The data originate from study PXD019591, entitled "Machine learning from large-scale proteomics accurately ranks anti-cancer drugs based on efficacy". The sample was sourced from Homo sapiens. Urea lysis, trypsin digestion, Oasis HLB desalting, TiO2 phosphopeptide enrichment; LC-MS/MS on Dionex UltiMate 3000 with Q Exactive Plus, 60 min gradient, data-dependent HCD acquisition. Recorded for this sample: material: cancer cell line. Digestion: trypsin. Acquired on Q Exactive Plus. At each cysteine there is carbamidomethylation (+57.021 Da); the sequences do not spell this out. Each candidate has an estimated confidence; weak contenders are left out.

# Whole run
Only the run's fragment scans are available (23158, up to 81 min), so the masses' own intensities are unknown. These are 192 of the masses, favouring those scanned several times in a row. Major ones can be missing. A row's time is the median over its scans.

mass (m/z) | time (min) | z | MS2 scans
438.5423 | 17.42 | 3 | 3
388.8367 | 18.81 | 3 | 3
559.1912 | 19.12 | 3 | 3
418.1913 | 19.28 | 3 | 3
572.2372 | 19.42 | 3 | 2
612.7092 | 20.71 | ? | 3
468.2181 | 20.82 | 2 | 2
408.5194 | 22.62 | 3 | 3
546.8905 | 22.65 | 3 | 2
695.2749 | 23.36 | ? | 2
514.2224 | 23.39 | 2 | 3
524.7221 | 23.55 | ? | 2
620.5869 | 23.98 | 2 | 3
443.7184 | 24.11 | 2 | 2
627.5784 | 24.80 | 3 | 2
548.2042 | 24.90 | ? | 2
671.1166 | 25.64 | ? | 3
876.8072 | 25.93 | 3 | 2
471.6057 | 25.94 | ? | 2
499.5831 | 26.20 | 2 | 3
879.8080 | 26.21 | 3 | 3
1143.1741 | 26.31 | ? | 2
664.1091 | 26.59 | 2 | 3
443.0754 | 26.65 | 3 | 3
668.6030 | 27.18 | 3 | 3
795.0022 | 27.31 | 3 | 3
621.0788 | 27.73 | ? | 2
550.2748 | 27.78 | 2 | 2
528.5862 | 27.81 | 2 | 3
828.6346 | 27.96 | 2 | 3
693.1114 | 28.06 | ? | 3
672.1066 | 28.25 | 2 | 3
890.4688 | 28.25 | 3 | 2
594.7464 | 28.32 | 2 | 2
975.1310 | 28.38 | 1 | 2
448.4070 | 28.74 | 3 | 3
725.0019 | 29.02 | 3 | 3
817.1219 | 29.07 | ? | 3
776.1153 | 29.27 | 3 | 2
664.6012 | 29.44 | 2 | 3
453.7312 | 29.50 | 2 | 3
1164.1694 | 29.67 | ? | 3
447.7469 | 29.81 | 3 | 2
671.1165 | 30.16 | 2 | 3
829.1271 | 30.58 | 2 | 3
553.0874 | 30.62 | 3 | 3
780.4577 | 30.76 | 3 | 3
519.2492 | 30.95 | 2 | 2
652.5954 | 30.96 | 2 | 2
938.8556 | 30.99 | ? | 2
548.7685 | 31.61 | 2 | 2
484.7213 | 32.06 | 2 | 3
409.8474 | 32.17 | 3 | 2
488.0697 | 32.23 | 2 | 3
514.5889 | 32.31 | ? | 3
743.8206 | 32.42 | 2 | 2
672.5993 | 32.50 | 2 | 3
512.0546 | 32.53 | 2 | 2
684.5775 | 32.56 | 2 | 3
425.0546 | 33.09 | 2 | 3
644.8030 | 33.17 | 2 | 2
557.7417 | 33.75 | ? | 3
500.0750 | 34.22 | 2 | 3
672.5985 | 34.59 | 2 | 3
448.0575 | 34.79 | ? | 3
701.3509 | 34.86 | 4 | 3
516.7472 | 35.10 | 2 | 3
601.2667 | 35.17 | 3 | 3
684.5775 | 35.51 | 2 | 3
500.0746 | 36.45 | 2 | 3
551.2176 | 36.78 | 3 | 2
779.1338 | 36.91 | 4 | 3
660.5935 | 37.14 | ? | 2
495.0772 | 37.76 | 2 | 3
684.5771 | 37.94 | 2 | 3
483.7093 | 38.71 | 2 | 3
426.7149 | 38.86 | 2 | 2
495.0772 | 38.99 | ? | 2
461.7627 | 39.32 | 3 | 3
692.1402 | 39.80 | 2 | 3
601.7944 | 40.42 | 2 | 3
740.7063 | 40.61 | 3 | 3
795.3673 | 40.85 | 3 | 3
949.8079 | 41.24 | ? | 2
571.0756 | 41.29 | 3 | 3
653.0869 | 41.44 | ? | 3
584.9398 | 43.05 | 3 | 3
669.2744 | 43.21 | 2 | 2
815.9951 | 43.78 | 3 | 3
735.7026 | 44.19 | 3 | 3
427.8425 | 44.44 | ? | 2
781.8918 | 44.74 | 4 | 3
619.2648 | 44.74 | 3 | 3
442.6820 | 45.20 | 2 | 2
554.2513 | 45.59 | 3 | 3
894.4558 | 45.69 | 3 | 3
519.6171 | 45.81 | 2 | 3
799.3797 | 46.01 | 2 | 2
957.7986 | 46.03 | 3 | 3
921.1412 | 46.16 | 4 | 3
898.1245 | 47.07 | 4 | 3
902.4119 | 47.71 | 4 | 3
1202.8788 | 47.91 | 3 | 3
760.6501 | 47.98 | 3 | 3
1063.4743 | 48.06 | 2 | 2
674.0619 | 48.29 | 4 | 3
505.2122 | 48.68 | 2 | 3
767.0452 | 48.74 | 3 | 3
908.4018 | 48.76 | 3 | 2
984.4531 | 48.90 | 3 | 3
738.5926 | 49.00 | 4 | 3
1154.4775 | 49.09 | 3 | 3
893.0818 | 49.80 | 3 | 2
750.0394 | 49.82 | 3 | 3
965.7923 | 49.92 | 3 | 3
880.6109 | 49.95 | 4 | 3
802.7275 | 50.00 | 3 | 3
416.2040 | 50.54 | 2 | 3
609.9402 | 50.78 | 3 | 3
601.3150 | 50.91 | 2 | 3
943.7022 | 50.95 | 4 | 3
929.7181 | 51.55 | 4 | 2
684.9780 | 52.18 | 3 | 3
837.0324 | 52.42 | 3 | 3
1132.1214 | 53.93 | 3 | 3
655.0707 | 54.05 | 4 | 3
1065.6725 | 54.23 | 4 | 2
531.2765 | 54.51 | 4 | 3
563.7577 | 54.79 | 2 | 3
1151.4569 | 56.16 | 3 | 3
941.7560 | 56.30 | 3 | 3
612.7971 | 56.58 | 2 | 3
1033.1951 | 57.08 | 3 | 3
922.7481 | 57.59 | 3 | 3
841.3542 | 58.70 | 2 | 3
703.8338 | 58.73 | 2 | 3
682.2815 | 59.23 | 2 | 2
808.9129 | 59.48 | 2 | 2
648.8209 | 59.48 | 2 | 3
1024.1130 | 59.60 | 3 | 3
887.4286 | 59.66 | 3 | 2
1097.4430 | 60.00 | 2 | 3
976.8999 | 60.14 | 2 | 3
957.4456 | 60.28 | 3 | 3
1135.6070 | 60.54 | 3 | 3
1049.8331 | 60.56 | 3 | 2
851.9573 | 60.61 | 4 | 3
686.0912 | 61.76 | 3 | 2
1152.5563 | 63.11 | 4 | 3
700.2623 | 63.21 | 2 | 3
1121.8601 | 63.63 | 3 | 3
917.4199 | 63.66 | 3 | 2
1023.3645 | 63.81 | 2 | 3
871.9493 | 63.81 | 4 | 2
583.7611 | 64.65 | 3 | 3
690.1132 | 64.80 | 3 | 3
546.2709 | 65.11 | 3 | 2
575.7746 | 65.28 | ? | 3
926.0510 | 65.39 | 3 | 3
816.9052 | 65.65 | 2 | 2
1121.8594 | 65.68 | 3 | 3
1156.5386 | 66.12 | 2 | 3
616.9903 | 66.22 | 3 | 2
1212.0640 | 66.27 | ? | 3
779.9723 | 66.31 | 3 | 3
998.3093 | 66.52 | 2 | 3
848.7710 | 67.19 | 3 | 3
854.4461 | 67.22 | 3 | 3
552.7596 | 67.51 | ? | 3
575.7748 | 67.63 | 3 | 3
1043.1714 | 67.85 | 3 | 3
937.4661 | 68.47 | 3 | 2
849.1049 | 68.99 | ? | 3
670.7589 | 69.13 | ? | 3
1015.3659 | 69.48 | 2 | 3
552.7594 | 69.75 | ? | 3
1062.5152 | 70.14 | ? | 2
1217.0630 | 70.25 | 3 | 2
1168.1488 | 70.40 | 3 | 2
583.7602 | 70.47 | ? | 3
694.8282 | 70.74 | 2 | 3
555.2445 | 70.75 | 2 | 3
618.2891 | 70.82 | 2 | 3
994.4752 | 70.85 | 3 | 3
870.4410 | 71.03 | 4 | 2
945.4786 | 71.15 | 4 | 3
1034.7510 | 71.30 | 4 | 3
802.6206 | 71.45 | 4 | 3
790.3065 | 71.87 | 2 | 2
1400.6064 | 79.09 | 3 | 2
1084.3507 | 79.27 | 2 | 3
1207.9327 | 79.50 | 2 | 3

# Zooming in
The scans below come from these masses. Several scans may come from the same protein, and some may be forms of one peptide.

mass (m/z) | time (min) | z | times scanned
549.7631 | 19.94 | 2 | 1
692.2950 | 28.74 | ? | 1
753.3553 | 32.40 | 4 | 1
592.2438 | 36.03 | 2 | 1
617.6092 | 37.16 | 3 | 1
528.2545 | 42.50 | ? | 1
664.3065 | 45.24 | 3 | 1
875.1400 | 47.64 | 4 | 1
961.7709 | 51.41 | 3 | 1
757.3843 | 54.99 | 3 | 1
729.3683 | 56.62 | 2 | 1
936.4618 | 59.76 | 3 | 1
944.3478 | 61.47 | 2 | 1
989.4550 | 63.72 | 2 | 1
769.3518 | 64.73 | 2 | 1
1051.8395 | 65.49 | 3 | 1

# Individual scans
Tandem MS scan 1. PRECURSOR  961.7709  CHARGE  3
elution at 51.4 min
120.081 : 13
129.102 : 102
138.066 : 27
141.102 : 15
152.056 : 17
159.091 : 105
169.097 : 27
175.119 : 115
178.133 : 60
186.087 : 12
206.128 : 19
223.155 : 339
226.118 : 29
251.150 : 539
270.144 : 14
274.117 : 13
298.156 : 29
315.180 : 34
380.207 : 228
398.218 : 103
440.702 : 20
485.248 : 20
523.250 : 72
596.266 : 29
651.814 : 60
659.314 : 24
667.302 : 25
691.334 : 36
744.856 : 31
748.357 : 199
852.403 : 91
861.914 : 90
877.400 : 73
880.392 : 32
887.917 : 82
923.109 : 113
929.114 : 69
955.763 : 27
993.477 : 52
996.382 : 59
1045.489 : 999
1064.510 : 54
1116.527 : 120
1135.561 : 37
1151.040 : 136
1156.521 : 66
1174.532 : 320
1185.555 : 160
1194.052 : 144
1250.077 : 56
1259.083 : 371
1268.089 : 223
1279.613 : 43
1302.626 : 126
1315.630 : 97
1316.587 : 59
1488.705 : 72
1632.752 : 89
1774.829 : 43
Annotated peaks:
y1 +R: 175.119
y7: 691.334
y8 +G: 748.357
y9 +E: 877.400
y11 +PA: 1045.489
y11^2: 523.250
y12 +E: 1174.532
y13 +K: 1302.626
y13^2: 651.814
y14 +W: 1488.705
y14^2: 744.856
y16 +GS: 1632.752
y17^2 +A: 852.403
y18 +A: 1774.829
y18^2: 887.917
y22^2: 1116.527
b2 +HL: 251.150
b3 +F: 398.218
b4 +S: 485.248
b8: 996.382
y12-18: 1156.521
y23-98^2: 1151.040
y25-98^2: 1268.089
b3-18: 380.207
a2: 223.155
precursor-98^3: 929.114
precursor-18^3: 955.763
internal-PA-28: 141.102
internal-PA: 169.097
internal-SW: 274.117
internal-WK: 315.180
F immonium: 120.081
W immonium: 159.091
Putative IDs:
#1 HLFSS(ph)TENLAAGSWKEPAEGGGLSSDR | 95%
From: Rab11 family-interacting protein 1 (RAB11FIP1, Q6WKZ4)

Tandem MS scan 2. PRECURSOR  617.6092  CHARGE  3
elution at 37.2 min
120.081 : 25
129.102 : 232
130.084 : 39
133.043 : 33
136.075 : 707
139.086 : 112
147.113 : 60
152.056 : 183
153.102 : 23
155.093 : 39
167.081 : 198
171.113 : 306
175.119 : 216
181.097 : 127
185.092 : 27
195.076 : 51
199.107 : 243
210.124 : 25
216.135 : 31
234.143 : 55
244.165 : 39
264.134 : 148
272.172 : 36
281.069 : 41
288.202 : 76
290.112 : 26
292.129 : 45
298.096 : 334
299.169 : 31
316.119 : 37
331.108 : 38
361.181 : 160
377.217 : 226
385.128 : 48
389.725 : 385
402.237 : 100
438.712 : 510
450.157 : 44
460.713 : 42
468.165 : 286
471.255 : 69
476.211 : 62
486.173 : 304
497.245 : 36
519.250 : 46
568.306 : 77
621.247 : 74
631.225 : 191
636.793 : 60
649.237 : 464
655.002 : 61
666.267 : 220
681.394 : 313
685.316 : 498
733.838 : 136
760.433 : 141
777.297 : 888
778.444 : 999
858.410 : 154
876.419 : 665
Annotated peaks:
y1 +K: 147.113
y2 +S: 234.143
y4 +PA: 402.237
y8: 876.419
y8^2: 438.712
y13^2: 733.838
b2 +HC: 298.096
b3 +S: 385.128
b4 +T: 486.173
b5 +Y: 649.237
b6 +Q: 777.297
y1-18: 129.102
y1-17: 130.084
y2-18: 216.135
y5-98: 471.255
y7-98: 681.394
y8-98: 778.444
y8-18: 858.410
y8-98^2: 389.725
b4-18: 468.165
b5-18: 631.225
b5-18^2: 316.119
a5: 621.247
internal-PT-28: 171.113
internal-PT-18: 181.097
internal-PT: 199.107
internal-YQ-28: 264.134
internal-YQ: 292.129
C(cam) immonium: 133.043
Y immonium: 136.075
Putative IDs:
#1 HCSTYQPTPPLS(ph)PASK | 99%
From: Sentrin-specific protease 6 (SENP6, Q9GZR1)

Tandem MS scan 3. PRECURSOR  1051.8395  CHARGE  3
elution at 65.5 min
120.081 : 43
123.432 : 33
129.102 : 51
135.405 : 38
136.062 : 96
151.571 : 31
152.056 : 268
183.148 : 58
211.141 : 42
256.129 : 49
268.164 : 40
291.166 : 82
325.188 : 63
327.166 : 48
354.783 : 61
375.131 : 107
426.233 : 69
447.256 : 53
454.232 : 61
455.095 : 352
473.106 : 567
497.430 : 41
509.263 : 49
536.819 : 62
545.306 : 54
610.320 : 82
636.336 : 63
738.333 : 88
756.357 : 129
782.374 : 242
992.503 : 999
Annotated peaks:
y3 +GSK: 291.166
y5 +GV: 447.256
y6 +Y: 610.320
y8 +GD: 782.374
y10 +PL: 992.503
y1-18: 129.102
b8-98: 756.357
internal-PSA: 256.129
internal-PLG: 268.164
internal-PLN: 325.188
internal-PSAA: 327.166
internal-TPLN: 426.233
internal-PLNE: 454.232
Putative IDs:
#1 SNT(ph)PTSSVPSAAVTPLNESLQPLGDYGVGSK | 15%
#2 S(ph)NTPTSSVPSAAVTPLNESLQPLGDYGVGSK | 10%
#3 SNTPTSSVPSAAVT(ph)PLNESLQPLGDYGVGSK | 10%
#4 SNTPTSS(ph)VPSAAVTPLNESLQPLGDYGVGSK | 5%
The doubt is over which residue is modified.
From: C-Jun-amino-terminal kinase-interacting protein 3 (MAPK8IP3, Q9UPT6), if the peptide is right

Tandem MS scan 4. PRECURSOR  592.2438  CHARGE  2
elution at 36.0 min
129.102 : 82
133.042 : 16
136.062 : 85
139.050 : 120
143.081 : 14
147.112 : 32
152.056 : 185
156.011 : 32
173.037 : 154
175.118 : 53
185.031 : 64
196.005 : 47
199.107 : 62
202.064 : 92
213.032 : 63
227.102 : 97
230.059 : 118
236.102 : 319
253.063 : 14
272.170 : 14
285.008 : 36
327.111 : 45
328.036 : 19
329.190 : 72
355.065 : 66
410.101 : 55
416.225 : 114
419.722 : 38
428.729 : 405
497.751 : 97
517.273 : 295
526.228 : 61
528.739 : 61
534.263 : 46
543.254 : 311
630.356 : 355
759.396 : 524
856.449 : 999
Annotated peaks:
y1 +R: 175.118
y2 +P: 272.170
y3 +G: 329.190
y4 +S: 416.225
y5 +T: 517.273
y6 +L: 630.356
y7 +E: 759.396
y8 +P: 856.449
y8^2: 428.729
b2 +S(ph)C: 328.036
y8-18^2: 419.722
b2-98: 230.059
b3-98: 327.111
precursor-98^2: 543.254
internal-PE-28: 199.107
internal-PE: 227.102
C(cam) immonium: 133.042
Putative IDs:
#1 S(ph)CPELTSGPR | 99%
From: Chromatin assembly factor 1 subunit A (CHAF1A, Q13111)

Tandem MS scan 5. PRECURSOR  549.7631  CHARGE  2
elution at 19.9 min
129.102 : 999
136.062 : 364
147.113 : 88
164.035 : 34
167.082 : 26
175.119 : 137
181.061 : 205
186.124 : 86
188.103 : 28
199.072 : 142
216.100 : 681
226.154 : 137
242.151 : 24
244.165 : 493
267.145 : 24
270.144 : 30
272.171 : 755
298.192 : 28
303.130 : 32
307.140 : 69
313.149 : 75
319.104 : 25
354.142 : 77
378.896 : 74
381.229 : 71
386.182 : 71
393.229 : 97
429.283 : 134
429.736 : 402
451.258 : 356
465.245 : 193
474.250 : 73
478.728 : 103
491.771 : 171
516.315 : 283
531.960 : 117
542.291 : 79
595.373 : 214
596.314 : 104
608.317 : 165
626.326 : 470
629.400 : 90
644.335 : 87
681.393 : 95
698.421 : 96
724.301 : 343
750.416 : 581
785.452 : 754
Annotated peaks:
y1 +K: 147.113
y2 +P: 244.165
y4 +GK: 429.283
y5 +S: 516.315
y6 +L: 629.400
b2 +SQ: 216.100
b3 +S: 303.130
y1-18: 129.102
y2-18: 226.154
y7-98: 698.421
y8-98: 785.452
y8-98^2: 393.229
b2-17: 199.072
a2: 188.103
Putative IDs:
#1 SQSS(ph)LSGKPK | 95%
From: Bridge-like lipid transfer protein family member 3B (BLTP3B, A0JNW5)

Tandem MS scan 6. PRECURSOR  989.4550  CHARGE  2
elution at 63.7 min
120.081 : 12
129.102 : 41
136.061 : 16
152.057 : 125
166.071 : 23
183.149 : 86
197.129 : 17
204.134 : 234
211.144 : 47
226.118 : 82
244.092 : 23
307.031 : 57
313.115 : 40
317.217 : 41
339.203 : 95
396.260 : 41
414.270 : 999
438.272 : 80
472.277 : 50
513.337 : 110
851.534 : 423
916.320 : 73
Annotated peaks: none made
Putative IDs: not identified

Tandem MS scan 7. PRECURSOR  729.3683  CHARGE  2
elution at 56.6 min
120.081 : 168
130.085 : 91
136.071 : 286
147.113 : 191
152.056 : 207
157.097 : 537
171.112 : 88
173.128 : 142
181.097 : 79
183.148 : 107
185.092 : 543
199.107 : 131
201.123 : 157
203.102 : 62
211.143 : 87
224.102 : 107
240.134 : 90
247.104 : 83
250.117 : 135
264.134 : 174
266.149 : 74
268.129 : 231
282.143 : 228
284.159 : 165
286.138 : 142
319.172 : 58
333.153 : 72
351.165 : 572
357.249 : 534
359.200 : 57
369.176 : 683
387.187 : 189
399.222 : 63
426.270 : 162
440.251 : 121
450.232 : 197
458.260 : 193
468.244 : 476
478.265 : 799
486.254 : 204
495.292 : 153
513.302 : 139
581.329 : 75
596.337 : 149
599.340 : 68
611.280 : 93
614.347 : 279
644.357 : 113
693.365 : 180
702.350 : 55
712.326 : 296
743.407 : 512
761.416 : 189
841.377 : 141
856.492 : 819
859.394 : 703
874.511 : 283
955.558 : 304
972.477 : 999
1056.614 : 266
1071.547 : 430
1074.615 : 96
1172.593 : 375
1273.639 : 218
Annotated peaks:
y1 +K: 147.113
y3 +PI: 357.249
y5 +SS(ph): 611.280
y6 +T: 712.326
y7 +F: 859.394
y8 +L: 972.477
y9 +V: 1071.547
y10 +T: 1172.593
y11 +T: 1273.639
b2 +SP: 185.092
b3 +T: 286.138
b4 +T: 387.187
b5 +V: 486.254
b6 +L: 599.340
y1-17: 130.085
y4-98: 426.270
y5-98: 513.302
y6-98: 614.347
y7-98: 761.416
y7-18: 841.377
y10-98: 1074.615
b3-18: 268.129
b4-18: 369.176
b5-18: 468.244
b6-18: 581.329
a2: 157.097
a5: 458.260
internal-PT-28: 171.112
internal-TV-28: 173.128
internal-PT-18: 181.097
internal-PI-28: 183.148
internal-PT: 199.107
internal-TV: 201.123
internal-TT: 203.102
internal-PI: 211.143
internal-PTTV: 399.222
F immonium: 120.081
Putative IDs:
#1 SPTTVLFTSS(ph)PIK | 95%
From: DNA-binding protein RFX7 (RFX7, Q2KHR2)

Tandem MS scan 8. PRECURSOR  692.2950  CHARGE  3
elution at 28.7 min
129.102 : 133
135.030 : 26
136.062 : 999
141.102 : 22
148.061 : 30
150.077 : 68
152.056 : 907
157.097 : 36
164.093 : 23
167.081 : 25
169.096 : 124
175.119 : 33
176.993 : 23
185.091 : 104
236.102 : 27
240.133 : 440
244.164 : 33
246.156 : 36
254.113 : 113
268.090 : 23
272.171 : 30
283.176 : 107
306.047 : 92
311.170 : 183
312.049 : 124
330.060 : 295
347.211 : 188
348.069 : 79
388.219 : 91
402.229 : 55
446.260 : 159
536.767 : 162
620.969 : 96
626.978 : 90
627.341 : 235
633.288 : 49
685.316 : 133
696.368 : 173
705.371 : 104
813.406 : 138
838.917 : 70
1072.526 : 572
Annotated peaks:
y1 +R: 175.119
y2 +P: 272.171
y6^2: 347.211
y8^2 +PT: 446.260
y11^2 +PQH: 627.341
b2 +SP: 185.091
y13-98^2: 705.371
y15-98^2: 813.406
b2-18: 167.081
b3-98: 254.113
a2: 157.097
Putative IDs:
#1 SPS(ph)SESS(ph)PQHPTPPARPR | 35%
#2 S(ph)PSSESS(ph)PQHPTPPARPR | 30%
#3 SPS(ph)SES(ph)SPQHPTPPARPR | 15%
#4 S(ph)PSSES(ph)SPQHPTPPARPR | 10%
The doubt is over which residue is modified.
From: Dual specificity mitogen-activated protein kinase kinase 7 (MAP2K7, O14733)

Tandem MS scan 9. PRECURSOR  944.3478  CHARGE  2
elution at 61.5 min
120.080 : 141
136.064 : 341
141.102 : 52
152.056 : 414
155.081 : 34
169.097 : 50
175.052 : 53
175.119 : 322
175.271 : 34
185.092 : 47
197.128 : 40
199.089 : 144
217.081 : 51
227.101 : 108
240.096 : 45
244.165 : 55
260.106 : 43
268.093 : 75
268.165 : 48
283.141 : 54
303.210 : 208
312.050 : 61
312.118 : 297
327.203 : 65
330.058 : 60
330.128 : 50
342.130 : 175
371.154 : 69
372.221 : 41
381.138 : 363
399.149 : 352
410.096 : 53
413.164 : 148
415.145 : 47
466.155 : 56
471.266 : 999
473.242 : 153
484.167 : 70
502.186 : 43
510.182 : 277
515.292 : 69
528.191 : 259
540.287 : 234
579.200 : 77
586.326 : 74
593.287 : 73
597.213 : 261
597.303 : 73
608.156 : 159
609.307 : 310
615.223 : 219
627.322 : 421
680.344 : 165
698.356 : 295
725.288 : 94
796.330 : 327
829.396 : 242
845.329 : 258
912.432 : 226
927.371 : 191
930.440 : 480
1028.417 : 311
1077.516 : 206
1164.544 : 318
Annotated peaks:
y1 +R: 175.119
y4 +PAQ: 471.266
y6 +SS(ph): 725.288
y7 +A: 796.330
y8 +M: 927.371
y9 +T: 1028.417
b3 +(ac)-AES: 330.128
y5-98: 540.287
y6-98: 627.322
y7-98: 698.356
y8-98: 829.396
y9-98: 930.440
y10-98: 1077.516
y11-98: 1164.544
b3-18: 312.118
b4-98: 399.149
b5-98: 528.191
b5-18: 608.156
b6-98: 615.223
internal-PA-28: 141.102
internal-PA: 169.097
internal-ES: 217.081
F immonium: 120.080
Putative IDs:
#1 (ac)-AESS(ph)ESFTMASS(ph)PAQR | 50%
#2 (ac)-AES(ph)SESFTMASS(ph)PAQR | 50%
The doubt is over which residue is modified.
From: DNA replication licensing factor MCM2 (MCM2, P49736)

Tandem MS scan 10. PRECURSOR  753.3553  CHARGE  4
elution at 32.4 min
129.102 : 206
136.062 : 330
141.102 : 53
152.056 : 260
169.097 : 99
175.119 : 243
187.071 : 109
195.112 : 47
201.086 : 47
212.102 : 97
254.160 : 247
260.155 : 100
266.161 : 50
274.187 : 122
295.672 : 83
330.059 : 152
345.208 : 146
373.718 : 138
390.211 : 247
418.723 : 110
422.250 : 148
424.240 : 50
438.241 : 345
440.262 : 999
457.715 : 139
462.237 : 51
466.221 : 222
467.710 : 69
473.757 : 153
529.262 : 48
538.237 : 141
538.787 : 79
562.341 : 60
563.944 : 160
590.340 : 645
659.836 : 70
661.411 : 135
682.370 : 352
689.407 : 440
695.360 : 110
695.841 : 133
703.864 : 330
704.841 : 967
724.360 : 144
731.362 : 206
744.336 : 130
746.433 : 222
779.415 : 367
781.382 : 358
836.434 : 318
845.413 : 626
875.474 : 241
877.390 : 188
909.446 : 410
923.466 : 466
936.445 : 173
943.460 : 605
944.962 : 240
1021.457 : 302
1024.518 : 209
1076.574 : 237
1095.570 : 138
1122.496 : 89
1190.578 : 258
Annotated peaks:
y1 +R: 175.119
y2 +V: 274.187
y4 +PS(ph): 538.237
y7 +PNQ: 877.390
y8^2 +G: 467.710
y10 +TS: 1122.496
b2 +PR: 254.160
b4 +PA: 422.250
b5^2 +P: 260.155
b6 +A: 590.340
b6^2: 295.672
b7 +V: 689.407
b7^2: 345.208
b8 +G: 746.433
b8^2: 373.718
b9 +E: 875.474
b9^2: 438.241
b10^2 +A: 473.757
b12 +ED: 1190.578
b13^2 +K: 659.836
b14^2 +E: 724.360
b15^2 +N: 781.382
b16^2 +Q: 845.413
b16^3: 563.944
b17^2 +Q: 909.446
b18^2 +A: 944.962
y4-98: 440.262
y6-98: 682.370
y7-98: 779.415
y7-98^2: 390.211
y8-98: 836.434
y8-98^2: 418.723
y9-98: 923.466
y9-98^2: 462.237
y10-98: 1024.518
b18-17^2: 936.445
a6: 562.341
a7: 661.411
internal-PA-28: 141.102
internal-PA: 169.097
internal-GE: 187.071
internal-EA: 201.086
internal-PN: 212.102
Putative IDs:
#1 PRPAPAVGEAEDKENQQATSGPNQPS(ph)VR | 99%
From: Y-box-binding protein 3 (YBX3, P16989)

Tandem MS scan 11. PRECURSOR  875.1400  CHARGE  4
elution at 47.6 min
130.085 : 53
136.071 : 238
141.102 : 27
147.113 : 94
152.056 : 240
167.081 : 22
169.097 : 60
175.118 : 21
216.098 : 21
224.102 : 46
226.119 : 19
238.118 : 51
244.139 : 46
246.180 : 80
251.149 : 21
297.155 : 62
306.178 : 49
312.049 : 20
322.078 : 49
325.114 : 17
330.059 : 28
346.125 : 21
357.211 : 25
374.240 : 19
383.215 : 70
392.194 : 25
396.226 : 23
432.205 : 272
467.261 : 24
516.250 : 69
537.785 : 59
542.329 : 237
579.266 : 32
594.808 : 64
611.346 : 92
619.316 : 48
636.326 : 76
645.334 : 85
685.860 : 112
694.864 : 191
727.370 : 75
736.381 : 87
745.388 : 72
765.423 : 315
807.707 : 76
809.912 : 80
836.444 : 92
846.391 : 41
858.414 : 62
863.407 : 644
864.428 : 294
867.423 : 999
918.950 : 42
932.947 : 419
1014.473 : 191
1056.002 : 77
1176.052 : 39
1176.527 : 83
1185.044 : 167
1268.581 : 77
Annotated peaks:
y1 +K: 147.113
y2 +V: 246.180
y3 +Q: 374.240
y5 +PA: 542.329
y8 +PGS(ph): 863.407
y8^2: 432.205
y10^2 +PA: 516.250
b2 +SR: 244.139
b7: 727.370
b8 +H: 864.428
b10^2 +PL: 537.785
b11^2 +N: 594.808
b12^2 +T: 645.334
b13^2 +V: 694.864
b14^2 +T: 745.388
b15^2 +E: 809.912
b16^2 +D: 867.423
b17^2 +M: 932.947
b18^2 +Y: 1014.473
y1-17: 130.085
y3-17: 357.211
y6-98: 611.346
y6-98^2: 306.178
y8-98: 765.423
y8-98^2: 383.215
y10-98^2: 467.261
y12-98^2: 579.266
y24-98^2: 1268.581
b12-18^2: 636.326
b13-18^2: 685.860
b14-18^2: 736.381
b16-18^2: 858.414
b19-18^2: 1056.002
b22-98^2: 1185.044
internal-PA-28: 141.102
internal-PA: 169.097
internal-NT: 216.098
internal-APG: 226.119
internal-PAQ: 297.155
internal-GS(ph)P: 322.078
internal-TED: 346.125
internal-PAQV: 396.226
Putative IDs:
#1 SRPEAVSHPLNTVTEDMYTNGS(ph)PAPGS(ph)PAQVK | 95%
#2 SRPEAVSHPLNTVTEDMYT(ph)NGSPAPGS(ph)PAQVK | 5%
The doubt is over which residue is modified.
From: 55 kDa erythrocyte membrane protein (MPP1, Q00013)

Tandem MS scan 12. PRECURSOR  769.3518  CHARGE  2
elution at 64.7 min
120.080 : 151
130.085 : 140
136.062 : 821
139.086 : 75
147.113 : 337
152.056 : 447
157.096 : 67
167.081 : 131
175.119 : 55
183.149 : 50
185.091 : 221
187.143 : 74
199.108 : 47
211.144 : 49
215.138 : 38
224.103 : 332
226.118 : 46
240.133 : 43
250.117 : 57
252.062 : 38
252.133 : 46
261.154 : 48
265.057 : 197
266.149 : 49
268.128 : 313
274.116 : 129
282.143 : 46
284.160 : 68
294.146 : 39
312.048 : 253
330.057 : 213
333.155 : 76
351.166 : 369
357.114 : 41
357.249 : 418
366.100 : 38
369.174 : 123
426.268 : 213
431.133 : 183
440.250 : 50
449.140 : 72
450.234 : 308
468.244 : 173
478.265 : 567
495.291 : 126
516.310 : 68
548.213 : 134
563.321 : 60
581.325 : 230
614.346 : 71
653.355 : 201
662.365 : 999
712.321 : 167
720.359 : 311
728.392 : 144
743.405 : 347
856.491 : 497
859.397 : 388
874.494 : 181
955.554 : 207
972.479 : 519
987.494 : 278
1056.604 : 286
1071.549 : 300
Against scan 7, the neutral mass is about 79.97 Da heavier. Recurring here: that scan's y1, y3, y6, y7, y8 and y9. Shifted by that mass: that scan's b2 to 265.057, b3 to 366.100.
Annotated peaks:
y1 +K: 147.113
y3 +PI: 357.249
y6 +TSS(ph): 712.321
y7 +F: 859.397
y8 +L: 972.479
y9 +V: 1071.549
b2 +S(ph)P: 265.057
b3 +T: 366.100
y1-17: 130.085
y4-98: 426.268
y6-98: 614.346
y8-98: 874.494
b2-98: 167.081
b3-98: 268.128
b4-98: 369.174
b4-18: 449.140
b5-98: 468.244
b5-18: 548.213
b6-98: 581.325
b7-98: 728.392
precursor-98^2: 720.359
F immonium: 120.080
Putative IDs:
#1 S(ph)PTTVLFTSS(ph)PIK | 90%
From: DNA-binding protein RFX7 (RFX7, Q2KHR2)

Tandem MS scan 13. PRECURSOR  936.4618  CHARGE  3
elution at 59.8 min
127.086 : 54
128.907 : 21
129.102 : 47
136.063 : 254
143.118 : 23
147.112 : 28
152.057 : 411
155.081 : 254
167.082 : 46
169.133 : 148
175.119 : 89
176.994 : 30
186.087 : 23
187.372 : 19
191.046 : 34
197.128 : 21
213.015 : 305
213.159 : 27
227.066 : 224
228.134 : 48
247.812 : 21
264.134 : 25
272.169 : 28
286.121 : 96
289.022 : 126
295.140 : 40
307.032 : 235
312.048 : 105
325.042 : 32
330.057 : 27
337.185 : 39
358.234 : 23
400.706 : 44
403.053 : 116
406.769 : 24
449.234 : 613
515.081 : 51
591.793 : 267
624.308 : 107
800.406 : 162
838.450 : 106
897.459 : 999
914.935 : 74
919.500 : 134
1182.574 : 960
Annotated peaks:
y1 +R: 175.119
y2 +P: 272.169
y7: 800.406
y7^2: 400.706
y8 +P: 897.459
y8^2: 449.234
y11 +PGM: 1182.574
y11^2: 591.793
b8-98: 624.308
b11-98: 919.500
a2: 143.118
internal-GP-28: 127.086
internal-GP: 155.081
internal-PV-28: 169.133
internal-QG: 186.087
internal-PV: 197.128
internal-VQ: 228.134
internal-PGM: 286.121
Putative IDs:
#1 AVQGGGAT(ph)PVVGAVQGPVPGMPPMTQAPR | 90%
From: U1 small nuclear ribonucleoprotein A (SNRPA, P09012)

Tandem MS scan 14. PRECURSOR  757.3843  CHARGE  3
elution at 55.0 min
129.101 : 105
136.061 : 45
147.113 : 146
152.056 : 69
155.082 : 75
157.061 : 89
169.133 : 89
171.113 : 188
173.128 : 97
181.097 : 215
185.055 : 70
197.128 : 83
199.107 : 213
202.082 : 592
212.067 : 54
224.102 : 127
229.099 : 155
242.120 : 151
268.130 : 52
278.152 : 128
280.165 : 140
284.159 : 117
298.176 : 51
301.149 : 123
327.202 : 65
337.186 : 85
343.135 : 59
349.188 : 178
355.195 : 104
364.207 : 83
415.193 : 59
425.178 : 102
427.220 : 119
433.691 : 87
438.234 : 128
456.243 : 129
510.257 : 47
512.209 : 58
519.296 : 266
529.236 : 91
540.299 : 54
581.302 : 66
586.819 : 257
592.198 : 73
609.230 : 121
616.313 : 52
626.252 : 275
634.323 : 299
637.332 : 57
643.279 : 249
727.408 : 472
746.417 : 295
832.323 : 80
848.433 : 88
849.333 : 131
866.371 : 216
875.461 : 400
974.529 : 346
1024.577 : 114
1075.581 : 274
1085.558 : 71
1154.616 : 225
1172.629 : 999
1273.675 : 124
Annotated peaks:
y1 +K: 147.113
y2 +M: 278.152
y3 +A: 349.188
y5 +GL: 519.296
y7 +LN: 746.417
y8 +E: 875.461
y8^2: 438.234
y9 +V: 974.529
y10 +T: 1075.581
y11 +P: 1172.629
y11^2: 586.819
y12 +T: 1273.675
y12^2: 637.332
b2 +SN: 202.082
b3 +V: 301.149
b4 +N: 415.193
b5 +N: 529.236
b6 +N: 643.279
y1-18: 129.101
y6-17: 616.313
y11-18: 1154.616
b2-17: 185.055
b5-17: 512.209
b6-17: 626.252
b9-18: 866.371
internal-PG: 155.082
internal-GL: 171.113
internal-TP-18: 181.097
internal-TP: 199.107
internal-PTV-18: 280.165
internal-PTV: 298.176
internal-NNN: 343.135
internal-PGSI: 355.195
internal-PTVE: 427.220
internal-VELN: 456.243
internal-PTVEL: 540.299
Putative IDs:
#1 SNVNNNPGSITPTVELNGLAMK | 99%
From: Double-stranded RNA-binding protein Staufen homolog 2 (STAU2, Q9NUL3)

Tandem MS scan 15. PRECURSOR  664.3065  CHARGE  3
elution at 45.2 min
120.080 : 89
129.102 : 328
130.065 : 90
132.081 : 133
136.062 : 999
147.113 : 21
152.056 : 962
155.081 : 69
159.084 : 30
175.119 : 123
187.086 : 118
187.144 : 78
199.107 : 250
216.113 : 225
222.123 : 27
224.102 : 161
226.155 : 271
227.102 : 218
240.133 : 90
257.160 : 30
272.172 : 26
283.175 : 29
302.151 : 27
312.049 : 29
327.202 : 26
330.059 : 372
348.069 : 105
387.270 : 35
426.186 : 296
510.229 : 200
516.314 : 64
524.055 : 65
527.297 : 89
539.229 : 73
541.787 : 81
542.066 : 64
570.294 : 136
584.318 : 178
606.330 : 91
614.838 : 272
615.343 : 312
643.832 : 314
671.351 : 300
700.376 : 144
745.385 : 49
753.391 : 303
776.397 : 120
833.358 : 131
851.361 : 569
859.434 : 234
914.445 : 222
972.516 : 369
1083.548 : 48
Annotated peaks:
y1 +K: 147.113
y4 +NT(ph)P: 539.229
y7 +PTN: 851.361
y7^2: 426.186
b9: 914.445
y1-18: 129.102
y2-18: 226.155
y3-98: 327.202
y7-98: 753.391
y7-18: 833.358
a2: 216.113
internal-GPK: 283.175
internal-PGF: 302.151
internal-PKPGF: 527.297
F immonium: 120.080
Putative IDs:
#1 GWSGPKPGFPEPTNNT(ph)PK | 80%
#2 GWSGPKPGFPEPT(ph)NNTPK | 5%
The doubt is over which residue is modified.
From: Double-stranded RNA-binding protein Staufen homolog 2 (STAU2, Q9NUL3)

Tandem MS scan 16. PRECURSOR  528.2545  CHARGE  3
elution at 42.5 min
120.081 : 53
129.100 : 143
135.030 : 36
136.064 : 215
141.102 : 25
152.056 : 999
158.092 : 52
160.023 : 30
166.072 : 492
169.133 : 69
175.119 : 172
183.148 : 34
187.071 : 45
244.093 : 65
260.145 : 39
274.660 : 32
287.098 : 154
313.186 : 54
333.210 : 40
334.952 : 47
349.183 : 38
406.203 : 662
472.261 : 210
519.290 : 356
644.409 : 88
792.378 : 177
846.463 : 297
Annotated peaks:
y1 +R: 175.119
y3 +SS: 349.183
y4 +G: 406.203
y5 +L: 519.290
y5^2: 260.145
y8 +DSA: 792.378
b3 +LAQ: 313.186
y1-17: 158.092
Putative IDs:
#1 LAQTT(ph)PVDSALGSSR | 70%
#2 LAQT(ph)TPVDSALGSSR | 20%
The doubt is over which residue is modified.
From: DNA-binding protein RFX7 (RFX7, Q2KHR2)

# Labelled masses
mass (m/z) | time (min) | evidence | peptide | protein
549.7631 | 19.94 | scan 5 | SQSS(ph)LSGKPK | BLTP3B
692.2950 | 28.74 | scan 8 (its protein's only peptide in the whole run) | SPS(ph)SESS(ph)PQHPTPPARPR (site uncertain) | MAP2K7 (rests on one peptide)
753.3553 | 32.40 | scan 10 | PRPAPAVGEAEDKENQQATSGPNQPS(ph)VR | YBX3
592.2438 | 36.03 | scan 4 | S(ph)CPELTSGPR | CHAF1A
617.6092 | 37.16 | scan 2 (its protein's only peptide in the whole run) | HCSTYQPTPPLS(ph)PASK | SENP6 (rests on one peptide)
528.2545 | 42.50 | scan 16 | LAQTT(ph)PVDSALGSSR (site uncertain) | RFX7
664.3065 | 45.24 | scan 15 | GWSGPKPGFPEPTNNT(ph)PK (site uncertain) | STAU2
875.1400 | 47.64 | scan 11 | SRPEAVSHPLNTVTEDMYTNGS(ph)PAPGS(ph)PAQVK (site uncertain) | MPP1
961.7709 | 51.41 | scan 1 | HLFSS(ph)TENLAAGSWKEPAEGGGLSSDR | RAB11FIP1
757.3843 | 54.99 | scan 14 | SNVNNNPGSITPTVELNGLAMK | STAU2
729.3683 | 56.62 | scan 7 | SPTTVLFTSS(ph)PIK | RFX7
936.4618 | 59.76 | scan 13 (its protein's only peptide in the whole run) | AVQGGGAT(ph)PVVGAVQGPVPGMPPMTQAPR | SNRPA (rests on one peptide)
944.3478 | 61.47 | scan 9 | (ac)-AESS(ph)ESFTMASS(ph)PAQR (site uncertain) | MCM2
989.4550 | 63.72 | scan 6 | unknown | -
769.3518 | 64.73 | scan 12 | S(ph)PTTVLFTSS(ph)PIK | RFX7
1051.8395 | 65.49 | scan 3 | SNT(ph)PTSSVPSAAVTPLNESLQPLGDYGVGSK (only a guess) | MAPK8IP3, if the peptide is right

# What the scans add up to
- Scans 7, 12 and 16: 2 peptides of DNA-binding protein RFX7 (RFX7, Q2KHR2). These scans cover residues 446-458 and 984-998 of its 1460 residues.
- Scans 14 and 15: 2 peptides of Double-stranded RNA-binding protein Staufen homolog 2 (STAU2, Q9NUL3). These scans cover residues 85-106 and 393-410 of its 570 residues.